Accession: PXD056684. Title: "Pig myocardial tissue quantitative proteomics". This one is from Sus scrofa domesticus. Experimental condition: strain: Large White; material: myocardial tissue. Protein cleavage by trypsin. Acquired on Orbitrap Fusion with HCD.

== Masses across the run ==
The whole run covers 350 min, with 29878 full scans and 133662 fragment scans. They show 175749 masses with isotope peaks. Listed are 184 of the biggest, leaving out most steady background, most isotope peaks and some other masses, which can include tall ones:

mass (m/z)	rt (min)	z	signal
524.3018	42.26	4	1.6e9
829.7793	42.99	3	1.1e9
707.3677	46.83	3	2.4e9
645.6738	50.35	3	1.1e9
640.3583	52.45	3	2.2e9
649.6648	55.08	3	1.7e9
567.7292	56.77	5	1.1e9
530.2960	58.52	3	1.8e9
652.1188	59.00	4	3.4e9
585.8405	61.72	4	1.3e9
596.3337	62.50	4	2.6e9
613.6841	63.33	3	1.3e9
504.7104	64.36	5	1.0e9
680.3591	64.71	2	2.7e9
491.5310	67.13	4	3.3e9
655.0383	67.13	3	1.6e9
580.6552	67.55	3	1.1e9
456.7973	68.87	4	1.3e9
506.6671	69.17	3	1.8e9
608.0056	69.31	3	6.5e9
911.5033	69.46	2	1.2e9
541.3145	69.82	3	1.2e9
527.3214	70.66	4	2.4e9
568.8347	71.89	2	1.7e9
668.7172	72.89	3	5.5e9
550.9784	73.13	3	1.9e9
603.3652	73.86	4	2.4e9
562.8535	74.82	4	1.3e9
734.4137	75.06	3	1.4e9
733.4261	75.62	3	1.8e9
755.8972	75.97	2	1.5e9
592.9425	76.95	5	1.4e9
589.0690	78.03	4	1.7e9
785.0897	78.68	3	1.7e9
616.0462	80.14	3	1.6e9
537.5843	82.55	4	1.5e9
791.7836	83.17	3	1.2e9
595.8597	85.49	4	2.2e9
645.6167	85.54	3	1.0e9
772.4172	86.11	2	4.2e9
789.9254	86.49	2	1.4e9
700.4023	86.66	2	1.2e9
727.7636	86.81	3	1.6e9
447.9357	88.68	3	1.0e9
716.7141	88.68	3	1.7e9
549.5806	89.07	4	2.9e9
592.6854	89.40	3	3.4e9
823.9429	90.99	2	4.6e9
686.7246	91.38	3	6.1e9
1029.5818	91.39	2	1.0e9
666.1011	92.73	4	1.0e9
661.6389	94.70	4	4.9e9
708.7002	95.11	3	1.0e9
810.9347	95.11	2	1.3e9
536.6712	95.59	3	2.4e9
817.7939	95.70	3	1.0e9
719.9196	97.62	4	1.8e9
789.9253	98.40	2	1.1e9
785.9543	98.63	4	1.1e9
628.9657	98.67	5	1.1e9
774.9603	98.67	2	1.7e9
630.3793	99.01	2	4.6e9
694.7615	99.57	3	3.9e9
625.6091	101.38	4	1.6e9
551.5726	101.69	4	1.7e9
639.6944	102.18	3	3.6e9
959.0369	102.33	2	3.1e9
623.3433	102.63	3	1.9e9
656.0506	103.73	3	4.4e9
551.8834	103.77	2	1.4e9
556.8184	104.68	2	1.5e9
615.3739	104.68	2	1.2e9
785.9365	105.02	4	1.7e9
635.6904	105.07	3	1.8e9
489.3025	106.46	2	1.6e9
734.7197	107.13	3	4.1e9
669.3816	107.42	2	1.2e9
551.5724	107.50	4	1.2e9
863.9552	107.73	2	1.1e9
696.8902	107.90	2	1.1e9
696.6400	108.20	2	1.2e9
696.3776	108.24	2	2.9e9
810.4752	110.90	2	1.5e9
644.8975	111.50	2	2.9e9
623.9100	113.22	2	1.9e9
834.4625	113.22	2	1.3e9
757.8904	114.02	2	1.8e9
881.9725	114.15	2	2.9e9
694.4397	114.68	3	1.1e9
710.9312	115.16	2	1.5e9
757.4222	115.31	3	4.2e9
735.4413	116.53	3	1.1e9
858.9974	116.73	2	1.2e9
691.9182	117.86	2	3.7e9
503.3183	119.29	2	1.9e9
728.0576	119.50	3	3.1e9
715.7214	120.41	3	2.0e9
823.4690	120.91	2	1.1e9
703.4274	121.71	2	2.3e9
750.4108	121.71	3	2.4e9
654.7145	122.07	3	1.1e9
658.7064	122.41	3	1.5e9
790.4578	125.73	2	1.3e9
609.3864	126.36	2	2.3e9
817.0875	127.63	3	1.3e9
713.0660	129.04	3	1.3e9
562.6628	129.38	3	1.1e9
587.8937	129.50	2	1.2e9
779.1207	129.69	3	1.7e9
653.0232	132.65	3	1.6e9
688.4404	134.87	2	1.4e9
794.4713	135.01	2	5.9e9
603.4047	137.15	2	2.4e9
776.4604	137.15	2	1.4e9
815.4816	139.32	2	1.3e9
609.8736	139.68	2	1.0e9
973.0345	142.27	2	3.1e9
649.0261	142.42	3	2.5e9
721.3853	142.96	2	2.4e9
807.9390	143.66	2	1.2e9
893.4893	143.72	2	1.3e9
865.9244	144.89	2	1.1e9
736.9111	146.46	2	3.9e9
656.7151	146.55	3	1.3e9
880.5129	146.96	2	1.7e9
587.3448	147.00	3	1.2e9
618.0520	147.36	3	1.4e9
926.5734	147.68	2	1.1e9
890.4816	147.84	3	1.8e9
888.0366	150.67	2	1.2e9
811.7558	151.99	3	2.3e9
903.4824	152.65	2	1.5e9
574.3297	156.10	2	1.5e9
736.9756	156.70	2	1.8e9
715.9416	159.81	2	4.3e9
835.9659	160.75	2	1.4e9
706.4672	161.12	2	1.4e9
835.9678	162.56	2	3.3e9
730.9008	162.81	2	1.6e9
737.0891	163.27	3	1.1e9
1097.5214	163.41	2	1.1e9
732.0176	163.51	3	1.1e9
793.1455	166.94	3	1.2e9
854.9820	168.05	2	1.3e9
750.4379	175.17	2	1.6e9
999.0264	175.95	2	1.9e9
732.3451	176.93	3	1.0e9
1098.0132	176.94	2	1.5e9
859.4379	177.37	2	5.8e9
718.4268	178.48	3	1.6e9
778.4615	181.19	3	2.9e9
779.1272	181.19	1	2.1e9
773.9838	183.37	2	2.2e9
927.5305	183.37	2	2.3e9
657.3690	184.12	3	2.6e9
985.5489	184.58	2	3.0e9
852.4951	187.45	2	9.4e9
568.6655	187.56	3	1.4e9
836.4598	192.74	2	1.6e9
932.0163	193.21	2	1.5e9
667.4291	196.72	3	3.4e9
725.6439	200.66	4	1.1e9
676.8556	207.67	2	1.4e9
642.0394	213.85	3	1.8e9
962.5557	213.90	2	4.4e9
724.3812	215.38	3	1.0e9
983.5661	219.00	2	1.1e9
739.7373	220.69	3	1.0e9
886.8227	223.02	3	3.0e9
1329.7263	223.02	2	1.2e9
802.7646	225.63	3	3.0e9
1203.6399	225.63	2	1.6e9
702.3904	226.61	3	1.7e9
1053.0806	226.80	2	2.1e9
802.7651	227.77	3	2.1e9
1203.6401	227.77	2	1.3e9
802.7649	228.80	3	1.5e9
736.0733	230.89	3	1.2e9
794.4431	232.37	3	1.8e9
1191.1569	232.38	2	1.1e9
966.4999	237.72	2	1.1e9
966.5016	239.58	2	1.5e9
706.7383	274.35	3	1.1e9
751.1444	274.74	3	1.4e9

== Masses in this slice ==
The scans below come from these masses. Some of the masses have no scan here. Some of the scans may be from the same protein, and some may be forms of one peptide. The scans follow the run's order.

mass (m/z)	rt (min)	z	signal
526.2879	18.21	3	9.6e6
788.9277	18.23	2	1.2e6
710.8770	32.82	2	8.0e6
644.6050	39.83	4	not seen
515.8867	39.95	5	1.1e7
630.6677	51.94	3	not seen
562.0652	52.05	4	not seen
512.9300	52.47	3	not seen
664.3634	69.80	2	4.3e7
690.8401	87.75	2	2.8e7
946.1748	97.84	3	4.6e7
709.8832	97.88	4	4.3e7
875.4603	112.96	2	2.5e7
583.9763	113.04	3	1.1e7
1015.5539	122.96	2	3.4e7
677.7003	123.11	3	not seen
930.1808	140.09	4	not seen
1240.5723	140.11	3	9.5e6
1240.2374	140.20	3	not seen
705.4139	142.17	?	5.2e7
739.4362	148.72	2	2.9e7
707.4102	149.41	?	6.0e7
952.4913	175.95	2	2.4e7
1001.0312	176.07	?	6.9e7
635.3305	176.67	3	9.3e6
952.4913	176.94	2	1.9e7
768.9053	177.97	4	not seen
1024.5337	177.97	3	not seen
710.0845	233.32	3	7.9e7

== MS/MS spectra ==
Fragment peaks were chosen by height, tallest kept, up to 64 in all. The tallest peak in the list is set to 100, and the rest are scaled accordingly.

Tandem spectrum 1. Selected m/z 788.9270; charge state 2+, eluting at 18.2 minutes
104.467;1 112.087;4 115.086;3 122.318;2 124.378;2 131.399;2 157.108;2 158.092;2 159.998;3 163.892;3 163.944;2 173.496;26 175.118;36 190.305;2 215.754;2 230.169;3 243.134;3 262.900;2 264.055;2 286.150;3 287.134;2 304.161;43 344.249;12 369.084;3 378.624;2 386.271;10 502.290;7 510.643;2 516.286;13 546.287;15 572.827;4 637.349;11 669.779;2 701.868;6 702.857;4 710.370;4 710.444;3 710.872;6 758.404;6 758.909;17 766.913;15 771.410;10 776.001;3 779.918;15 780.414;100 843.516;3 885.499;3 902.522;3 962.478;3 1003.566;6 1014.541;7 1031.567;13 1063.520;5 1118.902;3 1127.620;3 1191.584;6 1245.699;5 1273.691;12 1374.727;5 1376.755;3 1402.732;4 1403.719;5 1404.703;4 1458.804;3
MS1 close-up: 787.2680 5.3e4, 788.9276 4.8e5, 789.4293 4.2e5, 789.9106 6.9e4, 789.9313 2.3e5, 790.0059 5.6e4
Annotated peaks: imm. R-NH3 112.087, y1-H2O 157.108, y1-NH3 158.092, y1 175.118, whole tag 230.169, int. EL 243.134, y2-H2O 286.150, y2-NH3 287.134, y2 304.161, b1 386.271, b7^2 516.286, y4 546.287, b8^2 572.827, b9^2 637.349, b10^2 701.868, precursor-H2O^2 779.918, precursor-NH3^2 780.414, b6-NH3 885.499, b6 902.522, y8 962.478, a7 1003.566, b7-NH3 1014.541, b7 1031.567, y9 1063.520, b8-NH3 1127.620, y10 1191.584, a9 1245.699, b9 1273.691, b10 1402.732
Leading candidate: (tmt)-RQTSTVELEER (99%)

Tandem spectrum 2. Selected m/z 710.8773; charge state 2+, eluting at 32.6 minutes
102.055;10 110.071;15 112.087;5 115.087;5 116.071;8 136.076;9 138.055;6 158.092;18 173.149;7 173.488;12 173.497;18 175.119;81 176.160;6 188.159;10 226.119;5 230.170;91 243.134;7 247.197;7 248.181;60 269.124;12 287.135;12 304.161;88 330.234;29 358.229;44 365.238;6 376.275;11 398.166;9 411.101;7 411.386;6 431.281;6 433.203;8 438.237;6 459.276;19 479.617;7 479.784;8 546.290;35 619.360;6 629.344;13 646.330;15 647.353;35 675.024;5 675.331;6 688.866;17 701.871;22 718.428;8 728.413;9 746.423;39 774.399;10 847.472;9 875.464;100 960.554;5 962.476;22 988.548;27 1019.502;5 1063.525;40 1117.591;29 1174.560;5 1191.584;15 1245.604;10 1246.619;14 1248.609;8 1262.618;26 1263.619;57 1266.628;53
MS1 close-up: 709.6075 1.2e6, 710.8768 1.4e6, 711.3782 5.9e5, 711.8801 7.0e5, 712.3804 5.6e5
Relative to scan 1, the neutral mass is about 156.10 Da lighter. Shared peaks include that scan's y1, y2, y4, y8 and y9. Moved by the same mass: that scan's b6 to 746.423 (b5 here), b7 to 875.464 (b6 here), b9 to 1117.591 (b8 here).
Annotated peaks: imm. E 102.055, imm. R-NH3 112.087, y1-NH3 158.092, y1 175.119, whole tag 230.170, int. EL 243.134, y2-NH3 287.135, y2 304.161, a1 330.234, b1 358.229, a2 431.281, y3 433.203, b2 459.276, y4 546.290, a4 619.360, b4-H2O 629.344, b4 647.353, y5 675.331, precursor-H2O^2 701.871, a5 718.428, b5-H2O 728.413, b5 746.423, y6 774.399, a6 847.472, b6 875.464, a7 960.554, y8 962.476, b7 988.548, y9 1063.525, b8 1117.591
Leading candidate: (tmt)-QTSTVELEER (99%)

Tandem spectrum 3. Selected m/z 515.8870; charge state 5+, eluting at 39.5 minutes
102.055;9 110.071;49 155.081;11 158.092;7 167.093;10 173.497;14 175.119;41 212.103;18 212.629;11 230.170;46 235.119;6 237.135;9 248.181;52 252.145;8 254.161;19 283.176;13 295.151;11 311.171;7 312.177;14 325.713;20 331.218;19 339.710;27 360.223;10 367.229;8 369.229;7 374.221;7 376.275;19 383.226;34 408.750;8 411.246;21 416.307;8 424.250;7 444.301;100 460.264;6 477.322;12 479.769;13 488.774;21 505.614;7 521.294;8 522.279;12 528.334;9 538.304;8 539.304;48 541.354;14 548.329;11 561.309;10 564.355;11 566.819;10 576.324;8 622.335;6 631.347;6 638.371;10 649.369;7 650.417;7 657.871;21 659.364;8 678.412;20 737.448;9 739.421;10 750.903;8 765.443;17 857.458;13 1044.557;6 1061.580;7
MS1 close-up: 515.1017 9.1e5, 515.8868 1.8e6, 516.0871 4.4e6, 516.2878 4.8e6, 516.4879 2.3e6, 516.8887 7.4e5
Annotated peaks: imm. E 102.055, imm. H 110.071, int. PG 155.081, y1-NH3 158.092, y1 175.119, int. PGG 212.103, whole tag 230.170, int. PH 235.119, int. VH 237.135, int. PR 254.161, y2-NH3 295.151, int. PGGV 311.171, y2 312.177, b1 331.218, b4^2 339.710, b5-H2O^2 374.221, b5^2 383.226, y3 411.246, a2 416.307, b2 444.301, b7^2 460.264, b8-H2O^2 479.769, b8^2 488.774, b13^3 505.614, y4-H2O 521.294, y4-NH3 522.279, b9^2 538.304, y4 539.304, b3 541.354, b10^2 566.819, int. PRPPQ 576.324, b11-H2O^2 622.335, y5 638.371, a4 650.417, y11^2 657.871, b4 678.412, a5 737.448, y6 739.421, y13^2 750.903, b5 765.443, y16^2 857.458, y9-NH3 1044.557, y9 1061.580
Leading candidate: (tmt)-TLPHSPGGVGEPRPPQTVQVHR (99%)

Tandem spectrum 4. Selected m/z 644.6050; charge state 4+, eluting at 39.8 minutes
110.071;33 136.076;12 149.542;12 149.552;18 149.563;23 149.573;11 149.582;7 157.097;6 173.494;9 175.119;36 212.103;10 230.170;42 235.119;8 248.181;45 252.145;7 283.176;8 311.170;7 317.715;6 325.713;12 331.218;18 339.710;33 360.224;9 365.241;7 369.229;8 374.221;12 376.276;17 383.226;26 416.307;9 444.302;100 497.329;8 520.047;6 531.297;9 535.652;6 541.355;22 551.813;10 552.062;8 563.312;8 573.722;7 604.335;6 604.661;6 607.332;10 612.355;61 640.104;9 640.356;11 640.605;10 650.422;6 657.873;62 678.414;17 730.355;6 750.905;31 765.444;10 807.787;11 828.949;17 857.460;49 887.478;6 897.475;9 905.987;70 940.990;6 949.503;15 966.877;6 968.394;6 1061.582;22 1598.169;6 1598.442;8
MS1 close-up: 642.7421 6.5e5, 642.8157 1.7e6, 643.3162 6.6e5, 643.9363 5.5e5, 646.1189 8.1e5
Same neutral mass as scan 3, at another charge and at about the same time. Recurring here: that scan's b4^2, b5, b5^2, y1, y9, y11^2, y13^2 and y16^2.
Annotated peaks: imm. H 110.071, int. GV 157.097, y1 175.119, int. PGG 212.103, whole tag 230.170, int. PH 235.119, int. PGGV 311.170, b1 331.218, b4^2 339.710, b5-H2O^2 374.221, b5^2 383.226, a2 416.307, b2 444.302, y9^2 531.297, b3 541.355, precursor-H2O^4 640.104, precursor-NH3^4 640.356, precursor-NH3^4 isotope 640.605, a4 650.422, y11^2 657.873, b4 678.414, y13^2 750.905, b5 765.444, y15^2 828.949, y16^2 857.460, y17-NH3^2 897.475, y17^2 905.987, y18-NH3^2 940.990, y18^2 949.503, y9 1061.582
Leading candidate: (tmt)-TLPHSPGGVGEPRPPQTVQVHR (99%)

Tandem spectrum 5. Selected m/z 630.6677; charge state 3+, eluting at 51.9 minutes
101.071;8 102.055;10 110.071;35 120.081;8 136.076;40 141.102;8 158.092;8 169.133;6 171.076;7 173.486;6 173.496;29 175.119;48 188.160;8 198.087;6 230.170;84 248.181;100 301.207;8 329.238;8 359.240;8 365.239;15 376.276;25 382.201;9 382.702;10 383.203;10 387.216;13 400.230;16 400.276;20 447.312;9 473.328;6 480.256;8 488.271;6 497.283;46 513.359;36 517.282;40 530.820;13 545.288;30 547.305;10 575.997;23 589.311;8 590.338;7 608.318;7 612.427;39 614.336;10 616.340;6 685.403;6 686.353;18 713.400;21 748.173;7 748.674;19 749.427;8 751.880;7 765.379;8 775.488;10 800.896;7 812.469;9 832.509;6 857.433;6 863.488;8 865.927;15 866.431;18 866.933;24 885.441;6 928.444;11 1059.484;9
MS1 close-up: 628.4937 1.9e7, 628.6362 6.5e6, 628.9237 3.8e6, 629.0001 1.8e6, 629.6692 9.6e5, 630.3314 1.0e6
Annotated peaks: imm. E 102.055, y1-NH3 158.092, y1 175.119, whole tag 230.170, b1 301.207, y3 359.240, y6^2 387.216, b3 517.282, b4 614.336, a5 685.403, y12^2 686.353, b5 713.400, b12^2 765.379, b13^2 800.896, b6 812.469, b14^2 857.433, y8-NH3 928.444, y9-NH3 1059.484
Leading candidate: (tmt)-ASEPVVMGDREEALR via the M+2 peak (99%)

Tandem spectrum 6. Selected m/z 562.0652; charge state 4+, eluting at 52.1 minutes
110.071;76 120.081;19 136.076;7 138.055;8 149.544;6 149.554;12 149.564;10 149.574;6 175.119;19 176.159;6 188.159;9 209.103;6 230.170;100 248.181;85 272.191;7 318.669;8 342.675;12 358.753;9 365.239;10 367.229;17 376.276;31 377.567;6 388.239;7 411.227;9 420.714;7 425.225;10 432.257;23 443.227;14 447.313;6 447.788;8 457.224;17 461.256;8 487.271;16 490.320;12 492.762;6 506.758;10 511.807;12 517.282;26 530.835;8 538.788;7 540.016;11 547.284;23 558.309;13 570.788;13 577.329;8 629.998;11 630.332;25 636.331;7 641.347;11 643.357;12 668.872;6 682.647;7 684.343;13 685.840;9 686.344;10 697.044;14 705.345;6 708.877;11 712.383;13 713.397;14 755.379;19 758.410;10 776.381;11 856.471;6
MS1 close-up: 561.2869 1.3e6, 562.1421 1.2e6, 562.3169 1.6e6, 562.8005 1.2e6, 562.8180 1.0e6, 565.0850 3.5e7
Annotated peaks: whole tag 230.170, y4^2 358.753, y1 376.276, y7^3 377.567, b2 388.239, b3 517.282, b10^2 636.331, y9-NH3^2 643.357, y10-NH3^2 708.877, b5 713.397, y11-NH3^2 758.410, y13-NH3^2 856.471
Leading candidate: (tmt)-ASEPVVMGDREEALRK(tmt) (90%)
Further peaks fit a co-eluting peptide: (tmt)-AADAM(ox)AHVAGFTVAHDVSAR, 4+, precursor 561.29. Ions: y1 175.119, y4 432.257, b3 487.271, y5 547.284, b4 558.309, y6 684.343, b5 705.345, y7 755.379, b6 776.381

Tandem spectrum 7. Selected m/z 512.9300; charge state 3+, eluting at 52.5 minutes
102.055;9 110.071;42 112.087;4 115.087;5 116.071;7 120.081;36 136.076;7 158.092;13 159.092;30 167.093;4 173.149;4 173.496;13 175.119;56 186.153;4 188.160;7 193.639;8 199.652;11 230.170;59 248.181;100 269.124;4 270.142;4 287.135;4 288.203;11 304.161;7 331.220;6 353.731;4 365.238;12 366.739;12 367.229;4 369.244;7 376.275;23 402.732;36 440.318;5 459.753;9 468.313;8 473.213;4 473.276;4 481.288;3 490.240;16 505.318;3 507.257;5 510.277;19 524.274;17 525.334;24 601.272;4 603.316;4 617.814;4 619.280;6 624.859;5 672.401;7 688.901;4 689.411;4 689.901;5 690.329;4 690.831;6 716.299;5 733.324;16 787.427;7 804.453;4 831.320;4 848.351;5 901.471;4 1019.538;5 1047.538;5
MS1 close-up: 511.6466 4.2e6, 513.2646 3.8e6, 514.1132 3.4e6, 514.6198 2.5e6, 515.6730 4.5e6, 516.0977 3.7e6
Annotated peaks: imm. E 102.055, imm. R-NH3 112.087, imm. F 120.081, y1-NH3 158.092, imm. W 159.092, y1 175.119, b1^2 193.639, whole tag 230.170, y2-NH3 287.135, y2 304.161, b5^2 402.732, b6^2 459.753, b2-NH3 468.313, y3-NH3 473.213, y3 490.240, precursor-NH3^3 507.257, b7^2 524.274, b3-NH3 525.334, y4-H2O 601.272, y4 619.280, b4-NH3 672.401, y5-NH3 716.299, y5 733.324, b5-NH3 787.427, b5 804.453, y6-NH3 831.320, y6 848.351, b6-NH3 901.471, b7 1047.538
Leading candidate: (tmt)-RVGFDNEWER (99%)

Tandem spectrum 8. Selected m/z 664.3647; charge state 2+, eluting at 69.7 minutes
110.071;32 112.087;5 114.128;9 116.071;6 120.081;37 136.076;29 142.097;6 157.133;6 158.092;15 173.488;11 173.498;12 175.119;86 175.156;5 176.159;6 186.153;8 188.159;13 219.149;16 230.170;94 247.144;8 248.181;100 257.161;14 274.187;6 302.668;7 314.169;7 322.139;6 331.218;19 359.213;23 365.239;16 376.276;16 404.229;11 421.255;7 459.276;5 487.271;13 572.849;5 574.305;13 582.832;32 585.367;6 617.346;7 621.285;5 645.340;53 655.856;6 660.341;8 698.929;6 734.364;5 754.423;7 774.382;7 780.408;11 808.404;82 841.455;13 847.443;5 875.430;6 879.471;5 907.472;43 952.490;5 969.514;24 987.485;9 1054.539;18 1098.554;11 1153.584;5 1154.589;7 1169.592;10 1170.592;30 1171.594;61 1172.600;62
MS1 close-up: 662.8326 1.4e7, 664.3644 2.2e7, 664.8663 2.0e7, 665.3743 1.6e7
Annotated peaks: imm. R-NH3 112.087, imm. F 120.081, imm. Y 136.076, y1-NH3 158.092, y1 175.119, int. VF-CO 219.149, whole tag 230.170, int. VF 247.144, y2-NH3 257.161, y2 274.187, int. SAY 322.139, a1 331.218, b1 359.213, y3-NH3 404.229, y3 421.255, a2 459.276, b2 487.271, b3 574.305, a4 617.346, b4 645.340, precursor-NH3^2 655.856, y6 754.423, a5 780.408, b5 808.404, y7 841.455, a6 879.471, b6 907.472, y8-NH3 952.490, y8 969.514, b7 1054.539
Leading candidate: (tmt)-EQSAYVFVR (99%)

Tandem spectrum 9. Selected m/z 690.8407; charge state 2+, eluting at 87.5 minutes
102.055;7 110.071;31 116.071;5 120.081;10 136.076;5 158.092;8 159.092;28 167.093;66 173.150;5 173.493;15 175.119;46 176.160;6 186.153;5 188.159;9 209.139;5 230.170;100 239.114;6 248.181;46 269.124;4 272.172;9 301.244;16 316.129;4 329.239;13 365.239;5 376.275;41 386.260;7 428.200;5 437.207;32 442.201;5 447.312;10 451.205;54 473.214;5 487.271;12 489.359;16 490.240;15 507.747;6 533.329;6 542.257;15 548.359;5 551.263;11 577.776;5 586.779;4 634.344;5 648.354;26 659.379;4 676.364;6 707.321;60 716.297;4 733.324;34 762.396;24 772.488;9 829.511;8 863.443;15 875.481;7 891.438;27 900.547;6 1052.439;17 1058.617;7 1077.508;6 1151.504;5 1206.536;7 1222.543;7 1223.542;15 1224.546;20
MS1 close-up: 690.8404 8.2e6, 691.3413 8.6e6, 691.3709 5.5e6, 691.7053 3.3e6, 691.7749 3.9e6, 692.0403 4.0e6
Relative to scan 7, this peptide measures about 156.10 Da lighter. Shared peaks include that scan's y1, y3 and y5. Shifted by that mass: that scan's b5 to 648.354 (b4 here), b7 to 891.438 (b6 here).
Annotated peaks: imm. E 102.055, imm. F 120.081, y1-NH3 158.092, imm. W 159.092, y1 175.119, whole tag 230.170, a1 301.244, b1 329.239, b2 386.260, y3-NH3 473.214, y3 490.240, b3 533.329, b4 648.354, y5-NH3 716.297, y5 733.324, b5 762.396, a6 863.443, b6 891.438, y8 1052.439, b7 1077.508
Leading candidate: (tmt)-VGFDNEWER (99%)

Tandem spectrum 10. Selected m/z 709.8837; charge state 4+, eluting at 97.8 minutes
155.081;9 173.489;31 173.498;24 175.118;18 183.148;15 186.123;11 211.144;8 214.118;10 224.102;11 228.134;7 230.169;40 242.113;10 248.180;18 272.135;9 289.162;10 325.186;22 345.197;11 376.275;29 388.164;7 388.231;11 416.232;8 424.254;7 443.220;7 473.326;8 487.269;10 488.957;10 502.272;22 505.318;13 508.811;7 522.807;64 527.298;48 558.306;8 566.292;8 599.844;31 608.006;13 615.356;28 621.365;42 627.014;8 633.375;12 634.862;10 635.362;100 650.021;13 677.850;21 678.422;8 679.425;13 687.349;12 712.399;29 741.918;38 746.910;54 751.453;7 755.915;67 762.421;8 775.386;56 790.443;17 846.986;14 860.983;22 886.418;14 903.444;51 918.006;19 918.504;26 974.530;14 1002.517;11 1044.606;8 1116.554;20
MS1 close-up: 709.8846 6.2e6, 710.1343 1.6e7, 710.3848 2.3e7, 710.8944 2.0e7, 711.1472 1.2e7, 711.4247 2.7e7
Annotated peaks: int. PG 155.081, y1 175.118, int. PL-CO 183.148, int. NV-CO 186.123, int. PL 211.144, int. NV 214.118, int. PGS-H2O 224.102, int. LN 228.134, whole tag 230.169, int. PGS 242.113, y2-NH3 272.135, y2 289.162, int. PLN 325.186, b1 345.197, int. VQC(cam) 388.164, y3 388.231, b2 416.232, int. PLNV 424.254, b3 487.269, y4 502.272, b6^2 522.807, b4 558.306, int. PGSPLN 566.292, b8^2 599.844, y5 615.356, b9^2 635.362, b5 687.349, b11^2 712.399, b12-H2O^2 746.910, b12^2 755.915, y6 775.386, b14^2 860.983, y7-NH3 886.418, y7 903.444, b15^2 918.006, b15^2 isotope 918.504, y8 1002.517, b6 1044.606, y9 1116.554
Leading candidate: (tmt)-DAAAEK(tmt)PGAPGSPLNVQC(cam)LNVNR (99%)

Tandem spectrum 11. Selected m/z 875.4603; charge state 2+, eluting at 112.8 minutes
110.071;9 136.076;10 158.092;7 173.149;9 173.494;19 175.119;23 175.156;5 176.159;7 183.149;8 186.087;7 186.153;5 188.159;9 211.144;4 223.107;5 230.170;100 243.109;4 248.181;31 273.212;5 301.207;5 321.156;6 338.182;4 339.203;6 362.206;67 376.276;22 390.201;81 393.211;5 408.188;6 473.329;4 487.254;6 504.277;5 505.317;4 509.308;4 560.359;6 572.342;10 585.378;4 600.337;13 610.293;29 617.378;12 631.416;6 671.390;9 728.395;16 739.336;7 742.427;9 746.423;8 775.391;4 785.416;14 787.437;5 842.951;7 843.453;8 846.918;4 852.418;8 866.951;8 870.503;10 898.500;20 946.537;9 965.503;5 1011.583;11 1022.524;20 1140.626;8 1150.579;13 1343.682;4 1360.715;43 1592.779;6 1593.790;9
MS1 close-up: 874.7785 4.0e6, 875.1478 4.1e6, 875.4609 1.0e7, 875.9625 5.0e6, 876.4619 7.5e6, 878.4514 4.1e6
Annotated peaks: imm. Y 136.076, y1-NH3 158.092, y1 175.119, int. PI-CO 183.149, int. QG 186.087, int. PI 211.144, whole tag 230.170, y2-NH3 321.156, y2 338.182, int. PIQ 339.203, a1 362.206, b1 390.201, y3-NH3 408.188, b2 487.254, int. PIQGL 509.308, a3 572.342, b3 600.337, y5 610.293, b4 728.395, y6 739.336, b5 785.416, y7 852.418, precursor-NH3^2 866.951, a6 870.503, b6 898.500, y8 965.503, b7 1011.583, y9 1022.524, b8 1140.626, y10 1150.579, y12-NH3 1343.682, y12 1360.715
Leading candidate: (tmt)-C(cam)PIQGLIEGQSYR (99%)

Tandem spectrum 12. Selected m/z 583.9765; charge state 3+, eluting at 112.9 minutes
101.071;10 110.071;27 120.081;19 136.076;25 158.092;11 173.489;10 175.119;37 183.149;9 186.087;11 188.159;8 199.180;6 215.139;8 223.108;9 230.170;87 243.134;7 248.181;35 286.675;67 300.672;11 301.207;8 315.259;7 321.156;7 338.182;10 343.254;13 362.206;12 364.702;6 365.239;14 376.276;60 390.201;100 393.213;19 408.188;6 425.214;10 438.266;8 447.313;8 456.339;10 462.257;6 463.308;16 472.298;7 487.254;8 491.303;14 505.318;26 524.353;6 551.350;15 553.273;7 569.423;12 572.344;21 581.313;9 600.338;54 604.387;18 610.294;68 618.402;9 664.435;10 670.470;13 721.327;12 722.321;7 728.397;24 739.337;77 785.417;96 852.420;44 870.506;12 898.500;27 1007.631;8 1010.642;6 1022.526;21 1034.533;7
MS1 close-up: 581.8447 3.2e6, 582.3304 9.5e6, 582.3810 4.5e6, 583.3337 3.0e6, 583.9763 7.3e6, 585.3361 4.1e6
Same neutral mass as scan 11, in a different charge state and at about the same time. Shared peaks include scan 11's b5, b6, y1, y2, y5, y6, y7 and y9.
Annotated peaks: imm. Q 101.071, imm. Y 136.076, y1-NH3 158.092, y1 175.119, int. QG 186.087, int. IE-CO 215.139, whole tag 230.170, int. IE 243.134, y2-NH3 321.156, y2 338.182, a1 362.206, b1 390.201, y3-NH3 408.188, y3 425.214, b2 487.254, y4 553.273, a3 572.344, b3 600.338, y5 610.294, y6-H2O 721.327, b4 728.397, y6 739.337, b5 785.417, y7 852.420, a6 870.506, b6 898.500, y9 1022.526
Leading candidate: (tmt)-C(cam)PIQGLIEGQSYR (99%)

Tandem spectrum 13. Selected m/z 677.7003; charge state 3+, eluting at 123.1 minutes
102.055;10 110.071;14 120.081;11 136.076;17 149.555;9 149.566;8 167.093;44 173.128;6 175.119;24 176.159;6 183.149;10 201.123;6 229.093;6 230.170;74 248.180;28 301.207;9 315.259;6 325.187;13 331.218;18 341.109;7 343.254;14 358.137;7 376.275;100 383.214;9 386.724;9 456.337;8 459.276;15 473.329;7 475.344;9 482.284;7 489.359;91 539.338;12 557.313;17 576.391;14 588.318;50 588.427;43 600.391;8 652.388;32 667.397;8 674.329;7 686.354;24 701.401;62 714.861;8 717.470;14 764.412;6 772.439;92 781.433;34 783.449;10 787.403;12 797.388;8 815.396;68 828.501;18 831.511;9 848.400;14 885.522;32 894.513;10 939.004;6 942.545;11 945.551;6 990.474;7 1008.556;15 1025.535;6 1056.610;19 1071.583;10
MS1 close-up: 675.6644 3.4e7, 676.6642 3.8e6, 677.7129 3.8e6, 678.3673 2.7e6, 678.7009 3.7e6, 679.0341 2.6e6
Annotated peaks: imm. E 102.055, imm. Y 136.076, whole tag 230.170, y1 376.275, y2 475.344, y3 576.391, b5 848.400, b7 990.474
Leading candidate: (tmt)-C(cam)TIEDAATYTVTVK(tmt) via the M+1 peak (65%)

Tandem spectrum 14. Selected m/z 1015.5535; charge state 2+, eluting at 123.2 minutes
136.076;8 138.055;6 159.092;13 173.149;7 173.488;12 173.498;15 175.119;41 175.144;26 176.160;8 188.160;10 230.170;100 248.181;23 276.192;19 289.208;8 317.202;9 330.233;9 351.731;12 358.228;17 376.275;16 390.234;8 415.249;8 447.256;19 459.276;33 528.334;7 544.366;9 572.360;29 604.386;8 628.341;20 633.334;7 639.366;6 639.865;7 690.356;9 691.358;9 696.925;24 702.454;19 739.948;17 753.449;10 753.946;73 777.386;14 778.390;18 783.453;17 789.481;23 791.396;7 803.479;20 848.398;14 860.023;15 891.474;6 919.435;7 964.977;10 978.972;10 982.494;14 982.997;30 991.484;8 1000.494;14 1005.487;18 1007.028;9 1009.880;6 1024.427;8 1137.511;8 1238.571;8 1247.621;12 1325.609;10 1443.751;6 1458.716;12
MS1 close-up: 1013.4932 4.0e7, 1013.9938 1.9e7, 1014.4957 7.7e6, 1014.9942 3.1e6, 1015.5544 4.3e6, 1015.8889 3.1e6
Annotated peaks: imm. Y 136.076, whole tag 230.170, y1 376.275, b5 848.398, b6 919.435, precursor-NH3^2 1007.028
Leading candidate: (tmt)-C(cam)TIEDAATYTVTVK(tmt) (60%)

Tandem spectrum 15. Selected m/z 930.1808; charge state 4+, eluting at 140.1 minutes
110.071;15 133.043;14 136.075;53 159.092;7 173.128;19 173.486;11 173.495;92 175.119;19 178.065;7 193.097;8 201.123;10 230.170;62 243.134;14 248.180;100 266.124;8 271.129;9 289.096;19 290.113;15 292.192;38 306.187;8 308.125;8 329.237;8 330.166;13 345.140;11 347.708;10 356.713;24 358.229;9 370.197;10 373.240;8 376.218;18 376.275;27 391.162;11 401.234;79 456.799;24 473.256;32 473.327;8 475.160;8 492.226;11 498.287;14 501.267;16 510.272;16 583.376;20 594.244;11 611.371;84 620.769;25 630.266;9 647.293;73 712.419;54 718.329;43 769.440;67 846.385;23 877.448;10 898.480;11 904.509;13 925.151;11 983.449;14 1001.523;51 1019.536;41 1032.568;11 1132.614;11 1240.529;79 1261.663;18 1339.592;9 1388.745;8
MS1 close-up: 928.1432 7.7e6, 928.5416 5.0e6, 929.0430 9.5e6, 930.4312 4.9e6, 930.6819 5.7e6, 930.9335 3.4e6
Annotated peaks: imm. H 110.071, imm. C(cam) 133.043, imm. Y 136.075, imm. W 159.092, int. SI-CO 173.128, y1 175.119, int. SI 201.123, whole tag 230.170, int. IE 243.134, int. HQ 266.124, int. C(cam)Q 289.096, int. GYS-H2O 290.113, int. GYS 308.125, int. SIE 330.166, int. SEQ 345.140, a2 373.240, b2 401.234, int. C(cam)QGE 475.160, y9^2 492.226, b3 498.287, a4 583.376, int. PC(cam)HQA 594.244, b4 611.371, y11^2 620.769, y6-NH3 630.266, y6 647.293, b5 712.419, y7 718.329, b6 769.440, y8 846.385, y9 983.449, b8-H2O 1001.523, b8 1019.536, b9 1132.614, y11 1240.529, b10 1261.663, y12 1339.592
Leading candidate: (tmt)-GNPITGYSIELC(cam)QGESEQWVPC(cam)HQAPGGTC(cam)R (99%)

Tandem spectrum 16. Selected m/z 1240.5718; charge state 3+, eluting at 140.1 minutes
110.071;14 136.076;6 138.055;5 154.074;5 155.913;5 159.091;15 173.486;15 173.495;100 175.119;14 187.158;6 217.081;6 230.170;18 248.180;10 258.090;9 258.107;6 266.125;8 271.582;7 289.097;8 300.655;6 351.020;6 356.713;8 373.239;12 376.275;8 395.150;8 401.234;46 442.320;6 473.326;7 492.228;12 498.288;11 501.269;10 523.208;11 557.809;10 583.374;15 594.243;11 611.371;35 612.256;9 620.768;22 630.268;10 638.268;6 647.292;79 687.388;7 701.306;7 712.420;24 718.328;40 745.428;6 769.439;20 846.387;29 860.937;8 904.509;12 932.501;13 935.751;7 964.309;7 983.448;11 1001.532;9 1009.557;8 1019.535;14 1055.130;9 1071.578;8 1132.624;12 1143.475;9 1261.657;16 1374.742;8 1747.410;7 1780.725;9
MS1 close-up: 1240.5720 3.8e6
Annotated peaks: imm. H 110.071, imm. Y 136.076, imm. W 159.091, y1 175.119, int. ES 217.081, whole tag 230.170, int. PC(cam) 258.090, int. EQ 258.107, int. HQ 266.125, int. C(cam)Q 289.097, a2 373.239, int. PC(cam)H 395.150, b2 401.234, y9^2 492.228, b3 498.288, int. PC(cam)HQ 523.208, a4 583.374, int. PC(cam)HQA 594.243, b4 611.371, y11-NH3^2 612.256, y11^2 620.768, y6-NH3 630.268, y6 647.292, y7-NH3 701.306, b5 712.420, y7 718.328, b6 769.439, y8 846.387, a7 904.509, b7 932.501, y9 983.448, b8-H2O 1001.532, b8 1019.535, b9 1132.624, y10 1143.475, b10 1261.657, b11 1374.742
Leading candidate: (tmt)-GNPITGYSIELC(cam)QGESEQWVPC(cam)HQAPGGTC(cam)R via the M+2 peak (95%)

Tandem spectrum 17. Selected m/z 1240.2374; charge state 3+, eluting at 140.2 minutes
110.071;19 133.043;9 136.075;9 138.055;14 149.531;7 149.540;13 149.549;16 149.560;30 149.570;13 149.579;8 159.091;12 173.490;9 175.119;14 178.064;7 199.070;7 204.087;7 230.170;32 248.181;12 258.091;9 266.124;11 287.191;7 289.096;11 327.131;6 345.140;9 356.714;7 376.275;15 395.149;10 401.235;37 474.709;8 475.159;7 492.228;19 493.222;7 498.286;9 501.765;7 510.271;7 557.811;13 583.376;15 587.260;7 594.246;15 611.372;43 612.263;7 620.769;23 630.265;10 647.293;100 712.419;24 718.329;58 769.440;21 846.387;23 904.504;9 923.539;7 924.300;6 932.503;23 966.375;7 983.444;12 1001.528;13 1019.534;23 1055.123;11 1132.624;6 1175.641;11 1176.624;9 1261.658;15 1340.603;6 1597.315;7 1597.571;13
Annotated peaks: imm. H 110.071, imm. C(cam) 133.043, imm. Y 136.075, imm. W 159.091, y1 175.119, whole tag 230.170, int. PC(cam) 258.091, int. HQ 266.124, b1 287.191, int. C(cam)Q 289.096, int. SEQ-H2O 327.131, int. SEQ 345.140, int. PC(cam)H 395.149, b2 401.235, int. C(cam)QGE 475.159, y9^2 492.228, y4 493.222, b3 498.286, a4 583.376, int. PC(cam)HQA 594.246, b4 611.372, y11^2 620.769, y6-NH3 630.265, y6 647.293, b5 712.419, y7 718.329, b6 769.440, y8 846.387, a7 904.504, b7 932.503, y9 983.444, b8-H2O 1001.528, b8 1019.534, b9 1132.624, b10 1261.658
Leading candidate: (tmt)-GNPITGYSIELC(cam)QGESEQWVPC(cam)HQAPGGTC(cam)R via the M+1 peak (95%)

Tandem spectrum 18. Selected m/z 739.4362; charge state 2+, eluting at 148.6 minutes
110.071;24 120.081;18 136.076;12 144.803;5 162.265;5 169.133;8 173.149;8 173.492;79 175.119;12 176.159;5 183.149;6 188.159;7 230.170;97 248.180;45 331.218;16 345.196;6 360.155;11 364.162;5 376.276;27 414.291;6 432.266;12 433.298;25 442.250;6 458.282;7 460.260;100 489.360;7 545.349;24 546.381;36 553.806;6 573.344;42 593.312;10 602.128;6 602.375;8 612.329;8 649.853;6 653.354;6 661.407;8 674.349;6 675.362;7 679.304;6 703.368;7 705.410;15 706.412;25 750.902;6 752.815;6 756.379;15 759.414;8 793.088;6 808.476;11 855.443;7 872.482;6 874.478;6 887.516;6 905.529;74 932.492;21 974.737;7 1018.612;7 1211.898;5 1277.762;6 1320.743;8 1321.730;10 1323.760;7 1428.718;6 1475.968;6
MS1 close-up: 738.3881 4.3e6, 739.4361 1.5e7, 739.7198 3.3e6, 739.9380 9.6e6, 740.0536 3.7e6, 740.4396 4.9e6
Annotated peaks: imm. F 120.081, whole tag 230.170, b1 331.218, int. PFD 360.155, y1 376.276, a2 432.266, y2 433.298, b2-H2O 442.250, b2 460.260, a3 545.349, y3 546.381, b3 573.344, y4 661.407, y5 808.476, y6-H2O 887.516, y6 905.529, b6 932.492, y7 1018.612
Leading candidate: (tmt)-TEIPFDLGK(tmt) (99%)

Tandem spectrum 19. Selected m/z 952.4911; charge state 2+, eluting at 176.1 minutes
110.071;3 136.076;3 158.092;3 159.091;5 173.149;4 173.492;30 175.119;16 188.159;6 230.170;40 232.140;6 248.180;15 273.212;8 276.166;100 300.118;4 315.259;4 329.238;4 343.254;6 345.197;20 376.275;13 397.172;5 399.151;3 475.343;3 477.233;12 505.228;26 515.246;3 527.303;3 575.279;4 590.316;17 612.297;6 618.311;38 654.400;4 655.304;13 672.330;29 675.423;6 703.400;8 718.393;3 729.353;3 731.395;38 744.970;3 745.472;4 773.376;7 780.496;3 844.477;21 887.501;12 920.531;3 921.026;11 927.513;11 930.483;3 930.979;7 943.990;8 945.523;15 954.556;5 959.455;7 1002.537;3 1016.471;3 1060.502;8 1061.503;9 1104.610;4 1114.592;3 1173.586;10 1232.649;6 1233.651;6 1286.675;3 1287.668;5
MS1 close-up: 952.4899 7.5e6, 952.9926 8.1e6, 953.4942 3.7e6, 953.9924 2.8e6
Annotated peaks: y1-NH3 158.092, imm. W 159.091, y1 175.119, whole tag 230.170, y2 276.166, int. PSD 300.118, b1 345.197, int. PPSD 397.172, a2 477.233, b2 505.228, y5 575.279, a3 590.316, b3 618.311, y6-NH3 655.304, y6 672.330, a4 703.400, b4 731.395, y7 773.376, b5 844.477, b6-H2O 927.513, b6 945.523, y8 959.455, y9 1060.502, y9 isotope 1061.503, y10 1173.586, b8 1232.649, b8 isotope 1233.651, y11 1286.675
Leading candidate: (tmt)-DC(cam)LILTWTPPSDTR (99%)

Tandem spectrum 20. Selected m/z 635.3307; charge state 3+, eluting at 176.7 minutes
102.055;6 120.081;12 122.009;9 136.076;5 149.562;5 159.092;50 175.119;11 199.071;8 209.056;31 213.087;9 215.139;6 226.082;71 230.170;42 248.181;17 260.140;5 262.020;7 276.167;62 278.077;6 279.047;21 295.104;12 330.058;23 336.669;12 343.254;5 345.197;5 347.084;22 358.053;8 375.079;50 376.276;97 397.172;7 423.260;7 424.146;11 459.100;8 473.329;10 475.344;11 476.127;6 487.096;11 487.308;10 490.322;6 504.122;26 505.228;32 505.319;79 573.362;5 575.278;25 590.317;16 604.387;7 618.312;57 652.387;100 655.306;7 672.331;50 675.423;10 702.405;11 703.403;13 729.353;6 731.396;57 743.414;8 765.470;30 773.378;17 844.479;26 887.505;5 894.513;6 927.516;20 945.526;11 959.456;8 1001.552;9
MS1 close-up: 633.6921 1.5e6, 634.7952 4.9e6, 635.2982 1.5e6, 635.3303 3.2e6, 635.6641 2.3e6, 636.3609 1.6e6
The same neutral mass as scan 19, at another charge. Recurring here: that scan's b5, b6, y1, y2, y5, y6, y7 and y8.
Annotated peaks: imm. W 159.092, y1 175.119, whole tag 230.170, y2 276.167, y6^2 336.669, b1 345.197, int. PPSD 397.172, b2 505.228, y5 575.278, a3 590.317, b3 618.312, y6-NH3 655.306, y6 672.331, a4 703.403, b4 731.396, y7 773.378, b5 844.479, b6-H2O 927.516, b6 945.526, y8 959.456
Leading candidate: (tmt)-DC(cam)LILTWTPPSDTR (99%)

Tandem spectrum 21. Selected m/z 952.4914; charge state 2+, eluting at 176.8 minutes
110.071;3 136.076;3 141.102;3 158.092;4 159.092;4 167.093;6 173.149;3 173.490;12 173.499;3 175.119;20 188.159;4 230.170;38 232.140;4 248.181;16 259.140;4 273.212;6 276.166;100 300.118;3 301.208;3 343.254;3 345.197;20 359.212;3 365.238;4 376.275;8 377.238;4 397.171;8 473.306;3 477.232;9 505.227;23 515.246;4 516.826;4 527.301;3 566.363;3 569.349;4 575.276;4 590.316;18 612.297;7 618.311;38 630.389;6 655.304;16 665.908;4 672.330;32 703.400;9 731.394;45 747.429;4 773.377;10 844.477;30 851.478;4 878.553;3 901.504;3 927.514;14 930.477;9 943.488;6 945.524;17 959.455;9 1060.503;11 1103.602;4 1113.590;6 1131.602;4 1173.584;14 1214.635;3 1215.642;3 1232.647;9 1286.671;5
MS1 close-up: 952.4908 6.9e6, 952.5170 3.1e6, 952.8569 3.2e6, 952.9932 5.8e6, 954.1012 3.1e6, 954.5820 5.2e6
Same precursor as scan 19. The peaks in common include that scan's y2, y5, y6, y7, y8, y9, y10 and y11.
Annotated peaks: y1-NH3 158.092, imm. W 159.092, y1 175.119, whole tag 230.170, y2-NH3 259.140, y2 276.166, int. PSD 300.118, b1 345.197, int. PPSD 397.171, a2 477.232, b2 505.227, y5 575.276, a3 590.316, b3 618.311, y6-NH3 655.304, y6 672.330, a4 703.400, b4 731.394, y7 773.377, b5 844.477, b6-H2O 927.514, precursor-H2O^2 943.488, b6 945.524, y8 959.455, y9 1060.503, a7 1103.602, b7-H2O 1113.590, b7 1131.602, y10 1173.584, b8-H2O 1214.635, b8-H2O isotope 1215.642, b8 1232.647, y11 1286.671
Leading candidate: (tmt)-DC(cam)LILTWTPPSDTR (99%)

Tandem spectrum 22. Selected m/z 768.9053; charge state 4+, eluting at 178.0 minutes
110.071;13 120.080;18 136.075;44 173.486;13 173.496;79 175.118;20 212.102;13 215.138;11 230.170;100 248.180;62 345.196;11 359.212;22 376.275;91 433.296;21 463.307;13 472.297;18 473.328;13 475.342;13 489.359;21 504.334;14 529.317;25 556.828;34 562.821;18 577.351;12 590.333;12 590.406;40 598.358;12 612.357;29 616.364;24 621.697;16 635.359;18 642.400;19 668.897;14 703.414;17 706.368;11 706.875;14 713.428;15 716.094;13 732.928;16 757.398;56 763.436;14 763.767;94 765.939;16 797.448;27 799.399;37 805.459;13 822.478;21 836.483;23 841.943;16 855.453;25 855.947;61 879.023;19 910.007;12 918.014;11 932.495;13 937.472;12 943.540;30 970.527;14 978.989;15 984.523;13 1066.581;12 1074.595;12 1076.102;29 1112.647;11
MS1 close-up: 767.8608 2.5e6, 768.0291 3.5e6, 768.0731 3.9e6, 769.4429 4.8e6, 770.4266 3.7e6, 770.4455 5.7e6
Annotated peaks: imm. F 120.080, imm. Y 136.075, y1 175.118, whole tag 230.170, b8^2 706.368, b8^2 isotope 706.875, y7 757.398, b10^2 799.399, b11^2 855.947, b12^2 937.472, b13-H2O^2 978.989, y9 984.523
Leading candidate: (tmt)-VSC(cam)AYK(tmt)EDEGLYTIQVPSPFGPR via the M+1 peak (70%)

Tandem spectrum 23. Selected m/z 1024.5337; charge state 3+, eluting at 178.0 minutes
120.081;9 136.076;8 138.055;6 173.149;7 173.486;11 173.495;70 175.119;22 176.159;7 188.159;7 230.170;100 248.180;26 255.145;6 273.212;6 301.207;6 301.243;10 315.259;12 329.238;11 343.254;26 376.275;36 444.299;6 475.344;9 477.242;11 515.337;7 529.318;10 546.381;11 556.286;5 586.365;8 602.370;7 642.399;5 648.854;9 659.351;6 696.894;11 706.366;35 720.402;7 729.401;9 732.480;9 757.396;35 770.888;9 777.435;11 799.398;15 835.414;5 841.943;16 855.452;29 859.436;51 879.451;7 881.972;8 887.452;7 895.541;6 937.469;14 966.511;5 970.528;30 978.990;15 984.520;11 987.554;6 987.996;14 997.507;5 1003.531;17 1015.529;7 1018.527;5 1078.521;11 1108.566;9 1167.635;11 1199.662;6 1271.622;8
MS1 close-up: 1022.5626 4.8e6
Annotated peaks: imm. F 120.081, imm. Y 136.076, y1 175.119, whole tag 230.170, y2-NH3 255.145, a1 301.243, b1 329.238, y5-NH3 556.286, b7^2 648.854, b8^2 706.366, y7 757.396, b9^2 770.888, b10^2 799.398, y16-H2O^2 879.451, b12^2 937.469, y9-H2O 966.511, b13-H2O^2 978.990, y9 984.520, b13^2 987.996, precursor-H2O^3 1018.527, b15^2 1108.566
Leading candidate: (tmt)-VSC(cam)AYK(tmt)EDEGLYTIQVPSPFGPR (99%)

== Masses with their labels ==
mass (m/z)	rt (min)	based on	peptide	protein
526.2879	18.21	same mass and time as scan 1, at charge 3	(tmt)-RQTSTVELEER	MYOM3
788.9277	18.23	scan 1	(tmt)-RQTSTVELEER	MYOM3
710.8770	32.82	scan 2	(tmt)-QTSTVELEER	MYOM3
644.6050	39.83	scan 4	(tmt)-TLPHSPGGVGEPRPPQTVQVHR	MYOM3
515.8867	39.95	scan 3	(tmt)-TLPHSPGGVGEPRPPQTVQVHR	MYOM3
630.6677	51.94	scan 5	(tmt)-ASEPVVMGDREEALR via the M+2 peak	MYOM3
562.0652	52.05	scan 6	(tmt)-ASEPVVMGDREEALRK(tmt)	MYOM3
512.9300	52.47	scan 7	(tmt)-RVGFDNEWER	MYOM3
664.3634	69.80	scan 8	(tmt)-EQSAYVFVR	MYOM3
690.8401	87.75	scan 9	(tmt)-VGFDNEWER	MYOM3
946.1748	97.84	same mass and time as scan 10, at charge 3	(tmt)-DAAAEK(tmt)PGAPGSPLNVQC(cam)LNVNR	MYOM3
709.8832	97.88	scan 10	(tmt)-DAAAEK(tmt)PGAPGSPLNVQC(cam)LNVNR	MYOM3
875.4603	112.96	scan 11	(tmt)-C(cam)PIQGLIEGQSYR	MYOM3
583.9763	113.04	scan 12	(tmt)-C(cam)PIQGLIEGQSYR	MYOM3
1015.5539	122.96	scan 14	(tmt)-C(cam)TIEDAATYTVTVK(tmt) (uncertain)	a variant or close relative of MYOM3, if the peptide is right
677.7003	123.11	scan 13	(tmt)-C(cam)TIEDAATYTVTVK(tmt) via the M+1 peak (uncertain)	a variant or close relative of MYOM3, if the peptide is right
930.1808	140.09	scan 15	(tmt)-GNPITGYSIELC(cam)QGESEQWVPC(cam)HQAPGGTC(cam)R	MYOM3
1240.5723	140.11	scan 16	(tmt)-GNPITGYSIELC(cam)QGESEQWVPC(cam)HQAPGGTC(cam)R via the M+2 peak	MYOM3
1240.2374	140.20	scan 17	(tmt)-GNPITGYSIELC(cam)QGESEQWVPC(cam)HQAPGGTC(cam)R via the M+1 peak	MYOM3
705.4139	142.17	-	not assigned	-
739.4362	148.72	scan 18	(tmt)-TEIPFDLGK(tmt)	MYOM3
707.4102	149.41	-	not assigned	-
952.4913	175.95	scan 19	(tmt)-DC(cam)LILTWTPPSDTR	MYOM3
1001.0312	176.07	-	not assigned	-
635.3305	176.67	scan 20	(tmt)-DC(cam)LILTWTPPSDTR	MYOM3
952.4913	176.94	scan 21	(tmt)-DC(cam)LILTWTPPSDTR	MYOM3
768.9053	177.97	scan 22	(tmt)-VSC(cam)AYK(tmt)EDEGLYTIQVPSPFGPR via the M+1 peak (uncertain)	MYOM3, if the peptide is right
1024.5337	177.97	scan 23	(tmt)-VSC(cam)AYK(tmt)EDEGLYTIQVPSPFGPR	MYOM3
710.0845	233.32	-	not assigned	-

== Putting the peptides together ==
- Scans 1, 2, 3, 4, 5, 6, 7, 8, 9, 10, 11, 12, 15, 16, 17, 18, 19, 20, 21 and 23: 14 peptides of Myomesin-3 (MYOM3, A0A287BKL4). These scans cover residues 2-23, 87-97, 101-110, 333-445 and 462-486 of its 1438 residues. Scans 13, 14 and 22 may belong here too.